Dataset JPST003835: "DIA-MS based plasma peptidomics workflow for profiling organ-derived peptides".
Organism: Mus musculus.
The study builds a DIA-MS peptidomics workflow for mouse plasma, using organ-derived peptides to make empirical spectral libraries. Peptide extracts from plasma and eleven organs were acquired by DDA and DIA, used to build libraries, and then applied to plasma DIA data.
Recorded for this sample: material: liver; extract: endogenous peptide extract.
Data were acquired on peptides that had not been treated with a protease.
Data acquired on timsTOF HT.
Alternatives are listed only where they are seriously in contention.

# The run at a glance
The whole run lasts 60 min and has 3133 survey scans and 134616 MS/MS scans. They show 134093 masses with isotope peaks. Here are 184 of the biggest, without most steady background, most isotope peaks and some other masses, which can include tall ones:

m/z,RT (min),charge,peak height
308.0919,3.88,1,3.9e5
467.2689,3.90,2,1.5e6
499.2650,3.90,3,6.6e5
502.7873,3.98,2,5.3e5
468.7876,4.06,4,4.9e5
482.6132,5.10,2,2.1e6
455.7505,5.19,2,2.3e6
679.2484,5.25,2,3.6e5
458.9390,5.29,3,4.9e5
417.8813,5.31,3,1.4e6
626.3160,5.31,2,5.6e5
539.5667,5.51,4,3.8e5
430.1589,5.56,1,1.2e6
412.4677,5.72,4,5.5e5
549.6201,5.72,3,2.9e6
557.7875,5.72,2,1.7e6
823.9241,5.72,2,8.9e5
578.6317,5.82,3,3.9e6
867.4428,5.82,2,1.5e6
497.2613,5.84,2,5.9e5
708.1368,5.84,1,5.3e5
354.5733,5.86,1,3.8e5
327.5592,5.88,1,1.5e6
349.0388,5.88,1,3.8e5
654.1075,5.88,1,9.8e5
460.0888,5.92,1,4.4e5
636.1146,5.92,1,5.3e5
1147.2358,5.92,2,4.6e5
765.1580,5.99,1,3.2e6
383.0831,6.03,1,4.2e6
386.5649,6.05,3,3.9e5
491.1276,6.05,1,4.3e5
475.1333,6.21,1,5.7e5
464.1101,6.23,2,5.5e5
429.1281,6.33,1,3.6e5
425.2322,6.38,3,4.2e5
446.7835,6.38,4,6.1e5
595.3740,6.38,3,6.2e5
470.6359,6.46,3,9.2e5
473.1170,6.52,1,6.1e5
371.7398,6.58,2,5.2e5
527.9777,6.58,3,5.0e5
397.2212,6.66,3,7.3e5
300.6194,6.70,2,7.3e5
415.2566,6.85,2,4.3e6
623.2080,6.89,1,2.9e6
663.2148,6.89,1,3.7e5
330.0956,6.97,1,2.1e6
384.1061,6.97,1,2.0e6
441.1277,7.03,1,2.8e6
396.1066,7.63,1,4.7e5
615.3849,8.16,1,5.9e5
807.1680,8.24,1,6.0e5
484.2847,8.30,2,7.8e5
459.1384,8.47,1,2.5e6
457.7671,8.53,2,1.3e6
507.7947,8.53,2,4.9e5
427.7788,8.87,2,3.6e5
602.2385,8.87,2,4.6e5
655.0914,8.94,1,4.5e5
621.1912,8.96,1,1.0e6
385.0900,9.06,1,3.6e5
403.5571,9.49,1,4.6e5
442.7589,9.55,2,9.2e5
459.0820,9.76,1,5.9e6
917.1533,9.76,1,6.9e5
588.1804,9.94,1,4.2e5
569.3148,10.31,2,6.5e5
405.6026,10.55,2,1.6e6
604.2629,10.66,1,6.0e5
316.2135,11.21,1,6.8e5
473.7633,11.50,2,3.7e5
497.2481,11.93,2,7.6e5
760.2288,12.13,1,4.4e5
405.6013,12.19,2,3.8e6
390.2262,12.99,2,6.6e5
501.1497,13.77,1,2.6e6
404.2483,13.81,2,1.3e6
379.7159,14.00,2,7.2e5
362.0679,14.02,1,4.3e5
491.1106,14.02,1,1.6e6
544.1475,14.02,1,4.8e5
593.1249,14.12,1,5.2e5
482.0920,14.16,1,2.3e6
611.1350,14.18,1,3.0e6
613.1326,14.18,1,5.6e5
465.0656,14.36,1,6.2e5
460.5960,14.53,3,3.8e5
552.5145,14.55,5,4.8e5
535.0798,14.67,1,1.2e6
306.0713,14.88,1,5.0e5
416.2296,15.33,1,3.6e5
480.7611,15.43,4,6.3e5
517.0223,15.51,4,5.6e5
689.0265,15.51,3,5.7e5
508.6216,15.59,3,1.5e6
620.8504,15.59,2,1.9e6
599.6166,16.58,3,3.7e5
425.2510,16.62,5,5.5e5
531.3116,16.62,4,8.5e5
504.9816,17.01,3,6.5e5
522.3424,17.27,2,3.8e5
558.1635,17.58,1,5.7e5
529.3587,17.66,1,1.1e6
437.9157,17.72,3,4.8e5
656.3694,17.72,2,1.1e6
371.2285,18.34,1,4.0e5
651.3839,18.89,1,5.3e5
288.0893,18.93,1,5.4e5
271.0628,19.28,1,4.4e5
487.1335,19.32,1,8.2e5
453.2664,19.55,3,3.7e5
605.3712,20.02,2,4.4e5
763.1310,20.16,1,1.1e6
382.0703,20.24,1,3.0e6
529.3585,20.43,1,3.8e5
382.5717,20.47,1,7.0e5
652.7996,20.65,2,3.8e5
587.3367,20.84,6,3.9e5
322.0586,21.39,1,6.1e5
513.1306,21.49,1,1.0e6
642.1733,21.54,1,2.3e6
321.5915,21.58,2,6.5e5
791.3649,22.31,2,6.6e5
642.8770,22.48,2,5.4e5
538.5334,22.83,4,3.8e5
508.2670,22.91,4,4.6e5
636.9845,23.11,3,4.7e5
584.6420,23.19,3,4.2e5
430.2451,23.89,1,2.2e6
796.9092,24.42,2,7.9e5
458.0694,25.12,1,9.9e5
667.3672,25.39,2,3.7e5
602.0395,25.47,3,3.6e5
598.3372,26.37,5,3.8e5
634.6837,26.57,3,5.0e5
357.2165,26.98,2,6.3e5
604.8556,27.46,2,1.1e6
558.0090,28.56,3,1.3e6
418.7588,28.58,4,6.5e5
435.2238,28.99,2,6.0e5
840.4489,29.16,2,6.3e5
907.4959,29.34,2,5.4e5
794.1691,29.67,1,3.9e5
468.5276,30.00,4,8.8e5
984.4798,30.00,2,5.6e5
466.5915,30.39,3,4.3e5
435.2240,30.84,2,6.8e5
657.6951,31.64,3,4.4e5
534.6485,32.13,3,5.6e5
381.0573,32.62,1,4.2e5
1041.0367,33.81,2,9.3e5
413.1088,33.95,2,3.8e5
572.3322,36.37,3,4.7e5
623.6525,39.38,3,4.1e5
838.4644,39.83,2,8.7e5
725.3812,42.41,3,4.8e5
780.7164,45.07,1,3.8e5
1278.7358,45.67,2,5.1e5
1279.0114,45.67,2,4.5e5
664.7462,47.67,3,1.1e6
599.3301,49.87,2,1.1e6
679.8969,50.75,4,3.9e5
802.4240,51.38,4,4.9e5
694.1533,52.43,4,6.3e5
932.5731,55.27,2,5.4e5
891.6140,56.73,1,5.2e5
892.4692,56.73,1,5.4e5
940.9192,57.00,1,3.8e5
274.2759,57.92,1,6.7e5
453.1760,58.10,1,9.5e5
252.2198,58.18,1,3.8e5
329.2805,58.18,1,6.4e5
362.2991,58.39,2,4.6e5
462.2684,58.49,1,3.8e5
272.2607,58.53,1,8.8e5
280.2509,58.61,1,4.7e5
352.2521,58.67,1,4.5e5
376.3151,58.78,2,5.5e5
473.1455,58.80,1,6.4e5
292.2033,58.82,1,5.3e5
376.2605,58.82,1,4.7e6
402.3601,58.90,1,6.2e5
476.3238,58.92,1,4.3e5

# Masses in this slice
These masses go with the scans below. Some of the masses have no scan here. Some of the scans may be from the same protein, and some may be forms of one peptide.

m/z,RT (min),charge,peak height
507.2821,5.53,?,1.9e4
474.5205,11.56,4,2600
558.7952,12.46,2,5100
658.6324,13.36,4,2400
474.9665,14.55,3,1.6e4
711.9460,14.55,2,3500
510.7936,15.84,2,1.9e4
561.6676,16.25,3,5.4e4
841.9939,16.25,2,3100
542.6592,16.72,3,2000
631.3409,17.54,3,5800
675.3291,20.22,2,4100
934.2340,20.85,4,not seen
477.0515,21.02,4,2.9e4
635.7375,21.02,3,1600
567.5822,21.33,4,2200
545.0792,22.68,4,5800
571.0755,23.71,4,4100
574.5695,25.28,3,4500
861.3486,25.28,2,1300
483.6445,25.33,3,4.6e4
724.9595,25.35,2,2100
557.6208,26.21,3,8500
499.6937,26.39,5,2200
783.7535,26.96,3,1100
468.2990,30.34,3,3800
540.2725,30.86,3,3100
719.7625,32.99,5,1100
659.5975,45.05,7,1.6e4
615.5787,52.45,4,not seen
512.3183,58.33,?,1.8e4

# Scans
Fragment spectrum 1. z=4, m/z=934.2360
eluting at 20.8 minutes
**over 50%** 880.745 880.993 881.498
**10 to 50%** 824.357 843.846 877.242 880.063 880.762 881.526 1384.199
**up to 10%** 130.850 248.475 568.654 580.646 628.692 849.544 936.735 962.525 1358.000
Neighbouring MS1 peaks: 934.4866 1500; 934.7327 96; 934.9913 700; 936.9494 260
Peak identities: none made
Rank 1: unassigned

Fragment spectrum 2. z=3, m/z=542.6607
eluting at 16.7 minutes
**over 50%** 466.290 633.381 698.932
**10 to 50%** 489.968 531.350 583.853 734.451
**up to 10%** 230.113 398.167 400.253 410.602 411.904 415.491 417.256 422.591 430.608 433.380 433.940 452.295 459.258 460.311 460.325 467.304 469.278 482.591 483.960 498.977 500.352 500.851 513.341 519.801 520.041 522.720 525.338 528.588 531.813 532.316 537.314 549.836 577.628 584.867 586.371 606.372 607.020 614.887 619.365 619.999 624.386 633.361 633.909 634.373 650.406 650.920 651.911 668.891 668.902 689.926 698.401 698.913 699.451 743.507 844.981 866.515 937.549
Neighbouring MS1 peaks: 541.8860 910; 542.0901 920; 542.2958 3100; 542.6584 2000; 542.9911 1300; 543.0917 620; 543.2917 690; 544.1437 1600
Peak identities: {"460.311": "y4", "531.350": "y5", "743.507": "y7", "500.352": "y9 2+", "586.371": "y11 2+", "614.887": "y12 2+", "650.406": "y13 2+", "698.932": "y14 2+", "466.290": "y14 3+", "734.451": "y15 2+", "489.968": "y15 3+", "230.113": "b3", "698.401": "b15 2+", "513.341": "y5-H2O", "606.372": "y12-NH3 2+", "689.926": "y14-H2O 2+", "398.167": "int PAGGD", "500.851": "y9 2+ M+1"}
Rank 1: SAAPAGGDKKVIATKVL
Certainty: 0.99
Also possible: nothing close
Protein: Y-box-binding protein 1 (Ybx1, P62960)

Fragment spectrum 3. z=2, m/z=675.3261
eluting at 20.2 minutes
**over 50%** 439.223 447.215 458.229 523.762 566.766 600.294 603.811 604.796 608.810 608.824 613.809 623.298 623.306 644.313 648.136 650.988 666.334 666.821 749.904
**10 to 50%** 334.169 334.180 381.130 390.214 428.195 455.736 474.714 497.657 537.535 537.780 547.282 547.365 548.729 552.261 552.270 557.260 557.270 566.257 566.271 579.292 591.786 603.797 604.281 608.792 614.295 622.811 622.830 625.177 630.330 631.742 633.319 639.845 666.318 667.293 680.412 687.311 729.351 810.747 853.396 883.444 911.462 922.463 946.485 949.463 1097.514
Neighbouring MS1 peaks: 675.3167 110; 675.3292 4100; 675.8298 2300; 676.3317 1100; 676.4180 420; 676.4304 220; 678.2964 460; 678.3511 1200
Peak identities: {"439.223": "y4", "623.306": "y6", "922.463": "y9", "603.797": "y11 2+", "428.195": "b3", "566.271": "b10 2+", "622.811": "b11 2+", "447.215": "b8-H2O 2+", "557.260": "b10-H2O 2+", "613.809": "b11-H2O 2+", "614.295": "b11-NH3 2+", "666.318": "precursor-H2O 2+", "666.821": "precursor-NH3 2+", "334.180": "int YGL", "390.214": "int FNK"}
Rank 1: (ac)-THFNKGPSYGLS
Certainty: 0.99
Also possible: nothing close
Protein: Calponin-3 (Cnn3, Q9DAW9)

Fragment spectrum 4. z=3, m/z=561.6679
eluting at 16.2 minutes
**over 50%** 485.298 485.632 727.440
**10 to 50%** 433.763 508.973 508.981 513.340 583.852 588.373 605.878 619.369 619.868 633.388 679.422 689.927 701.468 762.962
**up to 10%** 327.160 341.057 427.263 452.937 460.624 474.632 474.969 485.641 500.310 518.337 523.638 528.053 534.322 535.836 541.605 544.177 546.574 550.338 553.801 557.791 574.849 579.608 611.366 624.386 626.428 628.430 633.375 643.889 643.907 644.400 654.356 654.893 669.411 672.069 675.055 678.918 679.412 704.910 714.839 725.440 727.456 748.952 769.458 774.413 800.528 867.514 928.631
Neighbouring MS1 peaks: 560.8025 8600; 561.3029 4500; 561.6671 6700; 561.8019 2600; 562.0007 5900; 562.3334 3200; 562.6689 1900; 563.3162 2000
Against scan 2, the neutral mass is about 57.02 Da heavier. Moved by the same mass, divided by the ion's charge: that scan's y5 to 588.373 (y6 here), y7 to 800.528 (y8 here), y13 2+ to 678.918 (y14 2+ here), y14 2+ to 727.440 (y15 2+ here), y14 3+ to 485.298 (y15 3+ here).
Peak identities: {"588.373": "y6", "701.468": "y7", "800.528": "y8", "928.631": "y9", "678.918": "y14 2+", "727.440": "y15 2+", "485.298": "y15 3+", "762.962": "y16 2+", "508.981": "y16 3+", "327.160": "b4", "500.310": "y5-NH3", "605.878": "y12-H2O 2+", "485.632": "y15 3+ M+1"}
Rank 1: SAAPAGGDKKVIATKVLG
Certainty: 0.90
Also possible: nothing close
Protein: Y-box-binding protein 1 (Ybx1, P62960)

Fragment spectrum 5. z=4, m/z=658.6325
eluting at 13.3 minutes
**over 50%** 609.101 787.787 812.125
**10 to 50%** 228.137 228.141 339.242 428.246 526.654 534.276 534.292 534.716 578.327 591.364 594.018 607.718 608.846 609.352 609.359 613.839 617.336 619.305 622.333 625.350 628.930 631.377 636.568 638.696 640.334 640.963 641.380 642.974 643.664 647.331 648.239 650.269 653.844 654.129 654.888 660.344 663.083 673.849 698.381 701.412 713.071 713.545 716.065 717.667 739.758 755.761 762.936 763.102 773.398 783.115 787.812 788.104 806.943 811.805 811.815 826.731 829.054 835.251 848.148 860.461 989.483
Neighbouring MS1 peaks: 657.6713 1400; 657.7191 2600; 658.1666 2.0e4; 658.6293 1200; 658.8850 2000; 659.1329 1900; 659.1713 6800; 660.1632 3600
Peak identities: {"698.381": "y12 2+", "594.018": "y16 3+", "787.787": "y21 3+", "608.846": "y22 4+", "654.129": "precursor-H2O 4+"}
Rank 1: AKAPKLQDGAKKAVPAERQIDLQR
Certainty: 0.60
Also possible: nothing close
Protein: Sister chromatid cohesion protein PDS5 homolog A (Pds5a, Q6A026), if the peptide is right

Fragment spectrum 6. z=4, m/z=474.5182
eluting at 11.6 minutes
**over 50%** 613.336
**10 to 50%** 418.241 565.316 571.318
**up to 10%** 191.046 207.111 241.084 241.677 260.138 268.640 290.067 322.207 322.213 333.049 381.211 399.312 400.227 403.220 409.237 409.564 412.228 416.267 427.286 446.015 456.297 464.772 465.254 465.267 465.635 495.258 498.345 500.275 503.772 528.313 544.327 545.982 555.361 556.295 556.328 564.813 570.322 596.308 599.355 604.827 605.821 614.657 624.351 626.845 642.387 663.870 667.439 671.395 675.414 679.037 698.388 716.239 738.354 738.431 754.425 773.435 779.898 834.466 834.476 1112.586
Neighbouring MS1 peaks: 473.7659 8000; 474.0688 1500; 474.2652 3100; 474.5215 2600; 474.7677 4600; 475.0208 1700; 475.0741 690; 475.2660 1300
Peak identities: {"416.267": "y3", "464.772": "y7 2+", "564.813": "y9 2+", "613.336": "y10 2+", "698.388": "y12 2+", "500.275": "b5", "571.318": "b6", "754.425": "y6-H2O", "556.295": "y9-NH3 2+", "604.827": "y10-NH3 2+", "565.316": "y9 2+ M+1"}
Rank 1: DGAKKAVPAERQIDLQR
Certainty: 0.90
Also possible: nothing close
Protein: Sister chromatid cohesion protein PDS5 homolog A (Pds5a, Q6A026)

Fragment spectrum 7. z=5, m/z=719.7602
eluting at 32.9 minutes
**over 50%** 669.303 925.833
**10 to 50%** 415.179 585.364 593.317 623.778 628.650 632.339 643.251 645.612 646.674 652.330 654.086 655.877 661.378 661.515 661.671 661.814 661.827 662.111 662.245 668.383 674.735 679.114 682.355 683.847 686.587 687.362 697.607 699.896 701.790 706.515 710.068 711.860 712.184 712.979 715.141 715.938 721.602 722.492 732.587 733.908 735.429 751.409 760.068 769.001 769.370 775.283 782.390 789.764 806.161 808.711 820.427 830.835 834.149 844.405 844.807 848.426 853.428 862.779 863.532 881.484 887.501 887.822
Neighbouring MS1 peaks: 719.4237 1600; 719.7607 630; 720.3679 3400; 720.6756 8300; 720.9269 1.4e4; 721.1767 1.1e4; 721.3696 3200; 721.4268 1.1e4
Peak identities: none made
Rank 1: unknown

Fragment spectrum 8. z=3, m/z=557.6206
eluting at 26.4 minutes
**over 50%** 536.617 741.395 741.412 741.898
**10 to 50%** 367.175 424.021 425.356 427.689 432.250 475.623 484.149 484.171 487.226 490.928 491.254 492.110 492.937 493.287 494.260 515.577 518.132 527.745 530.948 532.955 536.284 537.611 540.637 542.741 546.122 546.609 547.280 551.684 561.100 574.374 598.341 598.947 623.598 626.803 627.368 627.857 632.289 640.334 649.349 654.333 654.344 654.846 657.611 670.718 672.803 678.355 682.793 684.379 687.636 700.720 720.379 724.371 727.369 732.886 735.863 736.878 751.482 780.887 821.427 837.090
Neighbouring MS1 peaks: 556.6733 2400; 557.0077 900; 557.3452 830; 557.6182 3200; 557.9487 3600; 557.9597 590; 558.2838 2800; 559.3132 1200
Peak identities: {"654.333": "y11 2+", "735.863": "y12 2+", "632.289": "b5", "727.369": "b6-H2O"}
Rank 1: TVYHMIHGNPFNLK
Certainty: 0.35
Also possible: nothing close
Protein: Glycine N-acyltransferase (Glyat, Q91XE0), if the peptide is right

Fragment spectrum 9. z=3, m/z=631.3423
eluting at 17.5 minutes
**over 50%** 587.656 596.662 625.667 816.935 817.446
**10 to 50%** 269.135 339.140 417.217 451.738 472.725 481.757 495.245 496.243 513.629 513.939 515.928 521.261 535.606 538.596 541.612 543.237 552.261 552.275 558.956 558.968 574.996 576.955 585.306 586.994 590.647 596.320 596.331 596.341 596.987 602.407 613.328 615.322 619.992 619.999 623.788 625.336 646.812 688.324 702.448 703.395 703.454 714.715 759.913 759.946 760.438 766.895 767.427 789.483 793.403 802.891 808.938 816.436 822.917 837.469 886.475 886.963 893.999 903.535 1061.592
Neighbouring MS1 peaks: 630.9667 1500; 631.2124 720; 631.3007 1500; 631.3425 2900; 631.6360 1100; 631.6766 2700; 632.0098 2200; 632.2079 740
Peak identities: {"702.448": "y6", "789.483": "y7", "1061.592": "y10", "759.913": "y14 2+", "816.935": "y15 2+", "587.656": "y16 3+", "495.245": "b9 2+", "552.261": "b10 2+", "625.336": "precursor-H2O 3+", "625.667": "precursor-NH3 3+"}
Rank 1: MKNNQSKSANSTLRLLS
Certainty: 0.90
Also possible: nothing close
Protein: Sister chromatid cohesion protein PDS5 homolog A (Pds5a, Q6A026)

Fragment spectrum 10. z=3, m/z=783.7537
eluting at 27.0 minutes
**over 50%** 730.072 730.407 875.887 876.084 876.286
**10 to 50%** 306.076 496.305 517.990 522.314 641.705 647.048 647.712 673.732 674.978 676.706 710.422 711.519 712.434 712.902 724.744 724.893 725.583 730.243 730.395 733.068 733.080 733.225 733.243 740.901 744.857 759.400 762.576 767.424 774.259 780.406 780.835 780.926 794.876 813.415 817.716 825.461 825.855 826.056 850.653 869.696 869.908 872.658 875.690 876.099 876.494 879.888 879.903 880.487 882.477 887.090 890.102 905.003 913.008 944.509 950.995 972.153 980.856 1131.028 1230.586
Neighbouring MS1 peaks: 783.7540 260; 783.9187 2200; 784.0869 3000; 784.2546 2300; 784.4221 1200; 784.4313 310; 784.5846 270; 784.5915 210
Peak identities: none made
Rank 1: unassigned

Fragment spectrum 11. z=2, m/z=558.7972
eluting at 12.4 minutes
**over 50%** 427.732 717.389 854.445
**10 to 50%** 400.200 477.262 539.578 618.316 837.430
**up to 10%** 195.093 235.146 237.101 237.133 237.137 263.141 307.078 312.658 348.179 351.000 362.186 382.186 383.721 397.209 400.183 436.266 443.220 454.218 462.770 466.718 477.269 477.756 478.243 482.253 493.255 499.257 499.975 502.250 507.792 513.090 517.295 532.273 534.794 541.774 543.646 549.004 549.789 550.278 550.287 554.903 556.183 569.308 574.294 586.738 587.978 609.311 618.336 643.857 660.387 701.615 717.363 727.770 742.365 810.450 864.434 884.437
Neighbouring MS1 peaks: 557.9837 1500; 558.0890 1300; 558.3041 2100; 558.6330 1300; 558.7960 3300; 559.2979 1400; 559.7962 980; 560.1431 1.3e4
Peak identities: {"348.179": "y3", "618.316": "y5", "717.389": "y6", "854.445": "y7", "427.732": "y7 2+", "477.262": "y8 2+", "263.141": "b2", "400.200": "b3", "499.257": "b4", "884.437": "b7", "493.255": "b8 2+", "837.430": "y7-NH3", "382.186": "b3-H2O", "235.146": "a2", "549.789": "precursor-H2O 2+", "550.278": "precursor-NH3 2+", "237.133": "int VH", "550.287": "precursor-H2O 2+ M+1"}
Rank 1: YVHVNRDTL
Certainty: 0.99
Also possible: nothing close
Protein: Bifunctional polynucleotide phosphatase/kinase (Pnkp, Q9JLV6)

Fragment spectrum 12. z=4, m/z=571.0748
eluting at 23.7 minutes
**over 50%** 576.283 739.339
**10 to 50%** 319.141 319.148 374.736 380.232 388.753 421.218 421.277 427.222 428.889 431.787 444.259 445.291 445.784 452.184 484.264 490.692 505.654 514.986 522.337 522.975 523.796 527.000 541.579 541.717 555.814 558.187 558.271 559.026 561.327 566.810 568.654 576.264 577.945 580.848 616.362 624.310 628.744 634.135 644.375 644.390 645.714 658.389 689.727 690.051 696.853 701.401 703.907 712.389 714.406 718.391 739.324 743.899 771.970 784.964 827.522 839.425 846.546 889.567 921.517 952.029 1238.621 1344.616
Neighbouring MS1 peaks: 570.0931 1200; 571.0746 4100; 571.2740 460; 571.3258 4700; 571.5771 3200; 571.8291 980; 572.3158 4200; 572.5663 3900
Peak identities: {"319.141": "y2", "576.283": "y5", "739.339": "y6", "696.853": "y12 2+", "718.391": "y18 3+", "889.567": "b7", "445.291": "b7 2+", "658.389": "b11 2+", "771.970": "b13 2+", "514.986": "b13 3+", "558.271": "y5-H2O", "380.232": "b6-NH3 2+", "566.810": "precursor-NH3 4+", "427.222": "int LPES"}
Rank 1: KSLRKYLPESLKVYGTVYH
Certainty: 0.90
Also possible: nothing close
Protein: Glycine N-acyltransferase (Glyat, Q91XE0)

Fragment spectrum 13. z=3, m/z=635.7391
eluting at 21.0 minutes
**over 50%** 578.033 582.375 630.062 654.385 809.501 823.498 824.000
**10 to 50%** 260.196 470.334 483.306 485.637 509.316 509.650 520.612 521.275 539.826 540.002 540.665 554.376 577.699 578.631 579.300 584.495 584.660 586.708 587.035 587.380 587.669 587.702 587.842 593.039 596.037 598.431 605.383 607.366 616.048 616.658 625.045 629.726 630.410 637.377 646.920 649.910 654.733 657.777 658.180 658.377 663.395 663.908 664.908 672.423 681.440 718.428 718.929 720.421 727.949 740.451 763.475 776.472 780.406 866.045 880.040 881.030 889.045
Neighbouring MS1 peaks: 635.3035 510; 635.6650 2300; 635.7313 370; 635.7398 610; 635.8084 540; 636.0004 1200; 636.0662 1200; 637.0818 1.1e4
Peak identities: {"260.196": "y2", "470.334": "y4", "598.431": "y5", "740.451": "y15 2+", "483.306": "b5", "582.375": "b6", "681.440": "b7", "809.501": "b9", "654.385": "b14 2+", "718.428": "b15 2+", "823.498": "b17 2+", "880.040": "b18 2+", "866.045": "y18-H2O 2+", "554.376": "a6", "629.726": "precursor-H2O 3+", "630.062": "precursor-NH3 3+", "718.929": "b15 2+ M+1", "824.000": "b17 2+ M+1"}
Rank 1: RAVVGVVAGGGRIDKPILK
Certainty: 0.90
Also possible: nothing close
Protein: Large ribosomal subunit protein uL2 (Rpl8, P62918)

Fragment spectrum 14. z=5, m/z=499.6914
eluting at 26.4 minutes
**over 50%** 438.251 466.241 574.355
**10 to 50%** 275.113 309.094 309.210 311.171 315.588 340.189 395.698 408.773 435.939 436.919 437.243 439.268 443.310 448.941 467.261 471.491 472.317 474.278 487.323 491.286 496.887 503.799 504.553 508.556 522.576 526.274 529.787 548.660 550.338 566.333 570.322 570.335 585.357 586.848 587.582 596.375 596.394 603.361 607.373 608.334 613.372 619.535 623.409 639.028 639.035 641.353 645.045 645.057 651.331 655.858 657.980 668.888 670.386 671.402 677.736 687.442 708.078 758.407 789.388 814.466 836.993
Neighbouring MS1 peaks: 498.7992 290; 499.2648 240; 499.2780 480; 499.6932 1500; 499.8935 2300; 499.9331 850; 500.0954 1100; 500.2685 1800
Peak identities: {"487.323": "y4", "574.355": "y5", "687.442": "y6", "472.317": "y8 2+", "668.888": "y11 2+", "466.241": "b4", "789.388": "b7", "311.171": "b3-H2O", "340.189": "int PEL", "596.375": "int PELKK"}
Rank 1: (ac)-SKAHPPELKKFMDKKLSLKLN
Certainty: 0.90
Also possible: nothing close
Protein: Small nuclear ribonucleoprotein G (Snrpg, P62309)

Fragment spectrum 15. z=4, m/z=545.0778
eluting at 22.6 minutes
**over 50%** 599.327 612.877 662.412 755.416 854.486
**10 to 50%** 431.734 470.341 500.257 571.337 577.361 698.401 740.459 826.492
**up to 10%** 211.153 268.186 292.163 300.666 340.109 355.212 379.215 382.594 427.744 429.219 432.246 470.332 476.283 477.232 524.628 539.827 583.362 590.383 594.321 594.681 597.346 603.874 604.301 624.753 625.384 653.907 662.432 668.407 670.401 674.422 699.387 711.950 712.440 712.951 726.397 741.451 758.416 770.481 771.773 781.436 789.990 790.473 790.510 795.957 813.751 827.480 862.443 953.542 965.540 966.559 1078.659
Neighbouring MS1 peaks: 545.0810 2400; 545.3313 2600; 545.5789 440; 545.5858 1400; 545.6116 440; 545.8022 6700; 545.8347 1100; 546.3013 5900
Relative to scan 13, this peptide measures about 272.09 Da heavier. Recurring here: that scan's y4 and y15 2+. Moved by the same mass: scan 13's b7 to 953.542 (b10 here).
Peak identities: {"470.332": "y4", "577.361": "y11 2+", "612.877": "y12 2+", "662.412": "y13 2+", "711.950": "y14 2+", "740.459": "y15 2+", "789.990": "y16 2+", "429.219": "b4", "500.257": "b5", "599.327": "b6", "698.401": "b7", "755.416": "b8", "854.486": "b9", "427.744": "b9 2+", "953.542": "b10", "1078.659": "y10-H2O", "603.874": "y12-H2O 2+", "653.907": "y13-NH3 2+", "781.436": "b17-H2O 2+", "670.401": "a7", "826.492": "a9"}
Rank 1: SANRAVVGVVAGGGRIDKPILK
Certainty: 0.90
Also possible: nothing close
Protein: Large ribosomal subunit protein uL2 (Rpl8, P62918)

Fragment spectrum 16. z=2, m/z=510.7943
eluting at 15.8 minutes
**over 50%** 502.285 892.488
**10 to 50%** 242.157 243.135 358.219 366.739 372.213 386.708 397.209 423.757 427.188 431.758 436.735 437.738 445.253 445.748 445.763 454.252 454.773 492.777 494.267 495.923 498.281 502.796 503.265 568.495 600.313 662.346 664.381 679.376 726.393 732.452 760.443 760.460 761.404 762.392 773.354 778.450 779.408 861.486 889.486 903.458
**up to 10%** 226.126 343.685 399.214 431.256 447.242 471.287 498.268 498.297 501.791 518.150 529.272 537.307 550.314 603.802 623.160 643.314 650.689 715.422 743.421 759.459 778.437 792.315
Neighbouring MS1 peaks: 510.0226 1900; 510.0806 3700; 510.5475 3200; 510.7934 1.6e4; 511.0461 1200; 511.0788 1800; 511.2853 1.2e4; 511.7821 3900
Peak identities: {"679.376": "y5", "778.450": "y6", "892.488": "y7", "760.443": "b6", "889.486": "b7", "445.253": "b7 2+", "243.135": "y2-H2O", "662.346": "y5-NH3", "437.738": "y7-H2O 2+", "743.421": "b6-NH3", "372.213": "b6-NH3 2+", "436.735": "b7-NH3 2+", "732.452": "a6", "501.791": "precursor-H2O 2+", "502.285": "precursor-NH3 2+"}
Rank 1: KNVRYVEL
Certainty: 0.99
Also possible: nothing close
Protein: Aldo-keto reductase family 1 member D1 (Akr1d1, Q8VCX1)

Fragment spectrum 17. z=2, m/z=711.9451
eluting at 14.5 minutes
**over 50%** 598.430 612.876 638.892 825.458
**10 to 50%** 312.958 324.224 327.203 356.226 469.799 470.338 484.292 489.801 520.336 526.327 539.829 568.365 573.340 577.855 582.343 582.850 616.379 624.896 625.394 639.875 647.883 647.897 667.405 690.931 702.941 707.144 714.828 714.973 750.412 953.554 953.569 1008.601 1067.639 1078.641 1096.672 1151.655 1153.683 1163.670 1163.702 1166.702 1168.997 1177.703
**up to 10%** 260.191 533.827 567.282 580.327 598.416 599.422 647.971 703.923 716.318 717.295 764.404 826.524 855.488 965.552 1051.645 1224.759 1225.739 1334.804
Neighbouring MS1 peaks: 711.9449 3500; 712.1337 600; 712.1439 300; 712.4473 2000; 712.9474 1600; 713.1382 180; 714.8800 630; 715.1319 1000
Compared with scan 13, this peptide measures about 482.32 Da lighter. The peaks in common include that scan's y4 and y5. Moved by the same mass, divided by the ion's charge: that scan's b17 2+ to 582.343 (b12 2+ here), b18 2+ to 638.892 (b13 2+ here).
Peak identities: {"470.338": "y4", "598.430": "y5", "826.524": "y7", "520.336": "y9 2+", "1096.672": "y10", "1153.683": "y11", "1224.759": "y12", "612.876": "y12 2+", "327.203": "b4", "825.458": "b9", "953.554": "b10", "1163.702": "b12", "582.343": "b12 2+", "638.892": "b13 2+", "580.327": "b7-NH3", "573.340": "b12-H2O 2+", "702.941": "precursor-H2O 2+", "582.850": "b12 2+ M+1"}
Rank 1: VVAGGGRIDKPILK
Certainty: 0.99
Also possible: nothing close
Protein: Large ribosomal subunit protein uL2 (Rpl8, P62918)

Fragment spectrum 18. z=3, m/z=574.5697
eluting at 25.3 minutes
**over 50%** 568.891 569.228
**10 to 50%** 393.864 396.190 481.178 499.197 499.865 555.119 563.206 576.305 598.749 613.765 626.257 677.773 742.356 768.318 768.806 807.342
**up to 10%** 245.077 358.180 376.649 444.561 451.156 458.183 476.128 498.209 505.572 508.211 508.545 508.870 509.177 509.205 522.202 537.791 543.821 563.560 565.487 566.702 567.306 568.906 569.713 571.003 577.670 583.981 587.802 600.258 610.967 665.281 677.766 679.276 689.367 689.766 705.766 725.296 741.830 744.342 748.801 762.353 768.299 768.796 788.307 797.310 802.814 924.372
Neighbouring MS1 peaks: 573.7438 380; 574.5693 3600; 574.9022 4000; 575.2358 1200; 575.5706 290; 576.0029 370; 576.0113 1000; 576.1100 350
Peak identities: {"563.206": "y4", "807.342": "y6", "598.749": "y9 2+", "768.299": "y12 2+", "376.649": "b6 2+", "458.183": "b7 2+", "568.891": "precursor-NH3 3+", "569.228": "precursor-NH3 3+ M+1", "768.796": "y12 2+ M+1"}
Rank 1: WSDHPEYPFHDEY
Certainty: 0.90
Also possible: nothing close
Protein: Aldo-keto reductase family 1 member D1 (Akr1d1, Q8VCX1)

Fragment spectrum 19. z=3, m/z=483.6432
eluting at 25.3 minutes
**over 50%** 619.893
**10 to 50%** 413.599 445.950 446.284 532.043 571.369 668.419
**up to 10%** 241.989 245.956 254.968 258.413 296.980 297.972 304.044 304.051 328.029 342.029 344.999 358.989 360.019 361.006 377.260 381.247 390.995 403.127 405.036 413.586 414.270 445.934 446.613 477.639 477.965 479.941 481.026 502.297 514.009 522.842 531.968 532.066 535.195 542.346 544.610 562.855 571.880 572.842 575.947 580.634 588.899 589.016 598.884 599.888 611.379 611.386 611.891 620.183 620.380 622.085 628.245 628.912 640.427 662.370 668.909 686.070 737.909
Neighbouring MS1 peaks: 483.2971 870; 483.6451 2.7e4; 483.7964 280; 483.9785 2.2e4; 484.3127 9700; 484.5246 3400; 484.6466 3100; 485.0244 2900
Peak identities: {"640.427": "y5", "377.260": "y6 2+", "522.842": "y8 2+", "571.369": "y9 2+", "381.247": "y9 3+", "619.893": "y10 2+", "413.599": "y10 3+", "668.419": "y11 2+", "445.950": "y11 3+", "562.855": "y9-NH3 2+", "611.379": "y10-NH3 2+", "477.639": "precursor-H2O 3+", "477.965": "precursor-NH3 3+", "446.284": "y11 3+ M+1"}
Rank 1: LPPPYKLRLVPR
Certainty: 0.99
Also possible: nothing close
Protein: Cytochrome P450 2C44 (Cyp2c23, E9Q5K4)

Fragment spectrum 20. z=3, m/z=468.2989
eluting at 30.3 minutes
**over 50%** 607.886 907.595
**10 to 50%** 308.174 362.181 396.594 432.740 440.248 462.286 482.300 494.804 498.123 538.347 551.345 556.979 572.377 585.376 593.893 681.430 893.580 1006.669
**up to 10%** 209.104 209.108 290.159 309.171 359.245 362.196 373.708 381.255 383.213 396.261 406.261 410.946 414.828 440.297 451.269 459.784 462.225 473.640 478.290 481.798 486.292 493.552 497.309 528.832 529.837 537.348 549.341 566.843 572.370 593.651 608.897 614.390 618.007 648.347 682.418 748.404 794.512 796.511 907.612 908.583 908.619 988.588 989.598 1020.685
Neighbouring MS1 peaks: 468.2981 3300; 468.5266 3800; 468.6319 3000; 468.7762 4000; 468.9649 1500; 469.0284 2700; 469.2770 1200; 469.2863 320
Peak identities: {"209.104": "b2", "308.174": "b3", "648.347": "b6", "988.588": "b9", "494.804": "b9 2+", "551.345": "b10 2+", "607.886": "b11 2+", "290.159": "b3-H2O", "486.292": "b9-NH3 2+", "440.248": "int VPKD", "462.286": "int HVPK", "681.430": "int PKDVKL", "989.598": "b9 M+1"}
Rank 1: AHVPKDVKLILIG
Certainty: 0.99
Also possible: nothing close
Protein: Lipid droplet-associated hydrolase (Ldah, Q8BVA5)

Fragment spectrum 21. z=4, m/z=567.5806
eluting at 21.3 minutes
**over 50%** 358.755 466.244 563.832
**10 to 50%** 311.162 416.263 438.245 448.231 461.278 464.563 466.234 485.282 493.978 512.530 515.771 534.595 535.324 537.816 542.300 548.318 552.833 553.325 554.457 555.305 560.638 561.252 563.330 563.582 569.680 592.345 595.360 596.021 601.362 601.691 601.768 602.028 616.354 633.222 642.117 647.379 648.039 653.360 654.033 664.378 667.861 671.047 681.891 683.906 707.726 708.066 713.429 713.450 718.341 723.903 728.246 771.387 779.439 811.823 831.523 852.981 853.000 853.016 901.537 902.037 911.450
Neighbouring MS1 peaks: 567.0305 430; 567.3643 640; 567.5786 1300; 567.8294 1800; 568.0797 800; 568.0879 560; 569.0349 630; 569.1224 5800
Peak identities: {"358.755": "y6 2+", "831.523": "y7", "416.263": "y7 2+", "853.016": "y14 2+", "901.537": "y15 2+", "601.362": "y15 3+", "713.429": "y18 3+", "535.324": "y18 4+", "466.244": "b4", "653.360": "b11 2+", "560.638": "b14 3+", "707.726": "b18 3+", "448.231": "b4-H2O", "771.387": "b7-H2O", "438.245": "a4", "563.330": "precursor-NH3 4+", "563.582": "precursor-NH3 4+ M+1", "563.832": "precursor-NH3 4+ M+2", "601.691": "y15 3+ M+1", "602.028": "y15 3+ M+2", "708.066": "b18 3+ M+1", "902.037": "y15 2+ M+1"}
Rank 1: (ac)-SKAHPPELKKFMDKKLSLK
Certainty: 0.90
Also possible: nothing close
Protein: Small nuclear ribonucleoprotein G (Snrpg, P62309)

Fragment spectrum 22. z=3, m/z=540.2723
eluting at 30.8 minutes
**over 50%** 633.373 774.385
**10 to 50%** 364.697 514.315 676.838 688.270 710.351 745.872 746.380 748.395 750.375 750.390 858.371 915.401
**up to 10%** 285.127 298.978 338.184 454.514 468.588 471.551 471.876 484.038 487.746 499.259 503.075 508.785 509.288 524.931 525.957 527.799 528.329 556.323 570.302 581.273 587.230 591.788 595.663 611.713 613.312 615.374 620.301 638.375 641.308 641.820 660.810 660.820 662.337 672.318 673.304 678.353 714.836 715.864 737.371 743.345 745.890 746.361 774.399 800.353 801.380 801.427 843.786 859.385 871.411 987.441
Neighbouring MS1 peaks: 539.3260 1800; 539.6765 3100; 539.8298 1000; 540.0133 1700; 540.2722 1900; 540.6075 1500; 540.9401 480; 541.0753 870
Peak identities: {"633.373": "y5", "748.395": "y6", "660.820": "y10 2+", "710.351": "y11 2+", "745.872": "y12 2+", "774.385": "y13 2+", "570.302": "b6", "871.411": "b8", "620.301": "b11 2+", "676.838": "b12 2+", "750.375": "b13 2+", "737.371": "y12-NH3 2+", "514.315": "int PRLF", "746.380": "y12 2+ M+1"}
Rank 1: AGAVRDWDDPRLFT
Certainty: 0.99
Also possible: nothing close
Protein: Glutamine--tRNA ligase (Qars1, Q8BML9)

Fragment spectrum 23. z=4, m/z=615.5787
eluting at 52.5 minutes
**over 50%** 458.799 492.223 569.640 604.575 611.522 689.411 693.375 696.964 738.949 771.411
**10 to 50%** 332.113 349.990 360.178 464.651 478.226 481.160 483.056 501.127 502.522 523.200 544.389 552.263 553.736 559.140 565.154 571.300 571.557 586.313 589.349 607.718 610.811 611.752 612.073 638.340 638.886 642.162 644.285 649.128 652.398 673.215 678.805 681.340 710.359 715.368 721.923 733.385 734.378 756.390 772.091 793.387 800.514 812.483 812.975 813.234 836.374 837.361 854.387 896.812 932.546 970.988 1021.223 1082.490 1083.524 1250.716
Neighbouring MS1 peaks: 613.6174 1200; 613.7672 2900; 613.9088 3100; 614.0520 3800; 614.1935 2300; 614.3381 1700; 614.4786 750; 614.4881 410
Peak identities: {"544.389": "y4", "589.349": "y9 2+", "638.886": "y10 2+", "689.411": "y11 2+", "738.949": "y12 2+", "812.483": "y13 2+", "836.374": "b6", "492.223": "b7 2+", "1082.490": "b8"}
Rank 1: RQDSYWFVTVDYLLEKLRK
Certainty: 0.90
Also possible: nothing close
Protein: Adenosine 5'-monophosphoramidase HINT3 (Hint3, Q9CPS6)

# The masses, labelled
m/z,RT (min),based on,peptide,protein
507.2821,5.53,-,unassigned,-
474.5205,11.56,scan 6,DGAKKAVPAERQIDLQR,Pds5a
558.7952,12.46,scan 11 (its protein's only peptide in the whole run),YVHVNRDTL,Pnkp (rests on one peptide)
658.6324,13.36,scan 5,AKAPKLQDGAKKAVPAERQIDLQR (uncertain),"Pds5a, if the peptide is right"
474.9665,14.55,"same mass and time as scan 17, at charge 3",VVAGGGRIDKPILK,Rpl8
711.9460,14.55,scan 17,VVAGGGRIDKPILK,Rpl8
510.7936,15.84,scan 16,KNVRYVEL,Akr1d1
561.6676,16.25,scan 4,SAAPAGGDKKVIATKVLG,Ybx1
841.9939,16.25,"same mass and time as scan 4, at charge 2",SAAPAGGDKKVIATKVLG,Ybx1
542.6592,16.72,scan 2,SAAPAGGDKKVIATKVL,Ybx1
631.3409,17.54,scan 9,MKNNQSKSANSTLRLLS,Pds5a
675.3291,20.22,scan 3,(ac)-THFNKGPSYGLS,Cnn3
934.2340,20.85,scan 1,unassigned,-
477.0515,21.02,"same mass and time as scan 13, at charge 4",RAVVGVVAGGGRIDKPILK,Rpl8
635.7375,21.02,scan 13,RAVVGVVAGGGRIDKPILK,Rpl8
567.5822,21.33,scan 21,(ac)-SKAHPPELKKFMDKKLSLK,Snrpg
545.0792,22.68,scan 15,SANRAVVGVVAGGGRIDKPILK,Rpl8
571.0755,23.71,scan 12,KSLRKYLPESLKVYGTVYH,Glyat
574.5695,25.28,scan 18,WSDHPEYPFHDEY,Akr1d1
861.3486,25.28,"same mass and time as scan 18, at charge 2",WSDHPEYPFHDEY,Akr1d1
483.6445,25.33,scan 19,LPPPYKLRLVPR,Cyp2c23
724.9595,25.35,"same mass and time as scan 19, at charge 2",LPPPYKLRLVPR,Cyp2c23
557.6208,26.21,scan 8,TVYHMIHGNPFNLK (only a guess),"Glyat, if the peptide is right"
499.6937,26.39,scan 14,(ac)-SKAHPPELKKFMDKKLSLKLN,Snrpg
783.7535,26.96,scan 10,unassigned,-
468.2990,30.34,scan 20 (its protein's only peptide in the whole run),AHVPKDVKLILIG,Ldah (rests on one peptide)
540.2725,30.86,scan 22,AGAVRDWDDPRLFT,Qars1
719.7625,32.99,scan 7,unassigned,-
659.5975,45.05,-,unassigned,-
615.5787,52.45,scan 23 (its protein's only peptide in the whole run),RQDSYWFVTVDYLLEKLRK,Hint3 (rests on one peptide)
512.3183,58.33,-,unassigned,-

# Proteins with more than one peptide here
- Scans 2 and 4: 2 peptides of Y-box-binding protein 1 (Ybx1, P62960). These scans cover residues 42-59 of its 322 residues.
- Scans 6 and 9: 2 peptides of Sister chromatid cohesion protein PDS5 homolog A (Pds5a, Q6A026). These scans cover residues 848-864 and 1316-1332 of its 1332 residues. Scan 5 may belong here too.
- Scans 13, 15 and 17: 3 peptides of Large ribosomal subunit protein uL2 (Rpl8, P62918). These scans cover residues 160-181 of its 257 residues.
- Scans 14 and 21: 2 peptides of Small nuclear ribonucleoprotein G (Snrpg, P62309). These scans cover residues 2-22 of its 76 residues.
- Scans 16 and 18: 2 peptides of Aldo-keto reductase family 1 member D1 (Akr1d1, Q8VCX1). These scans cover residues 303-310 and 313-325 of its 325 residues.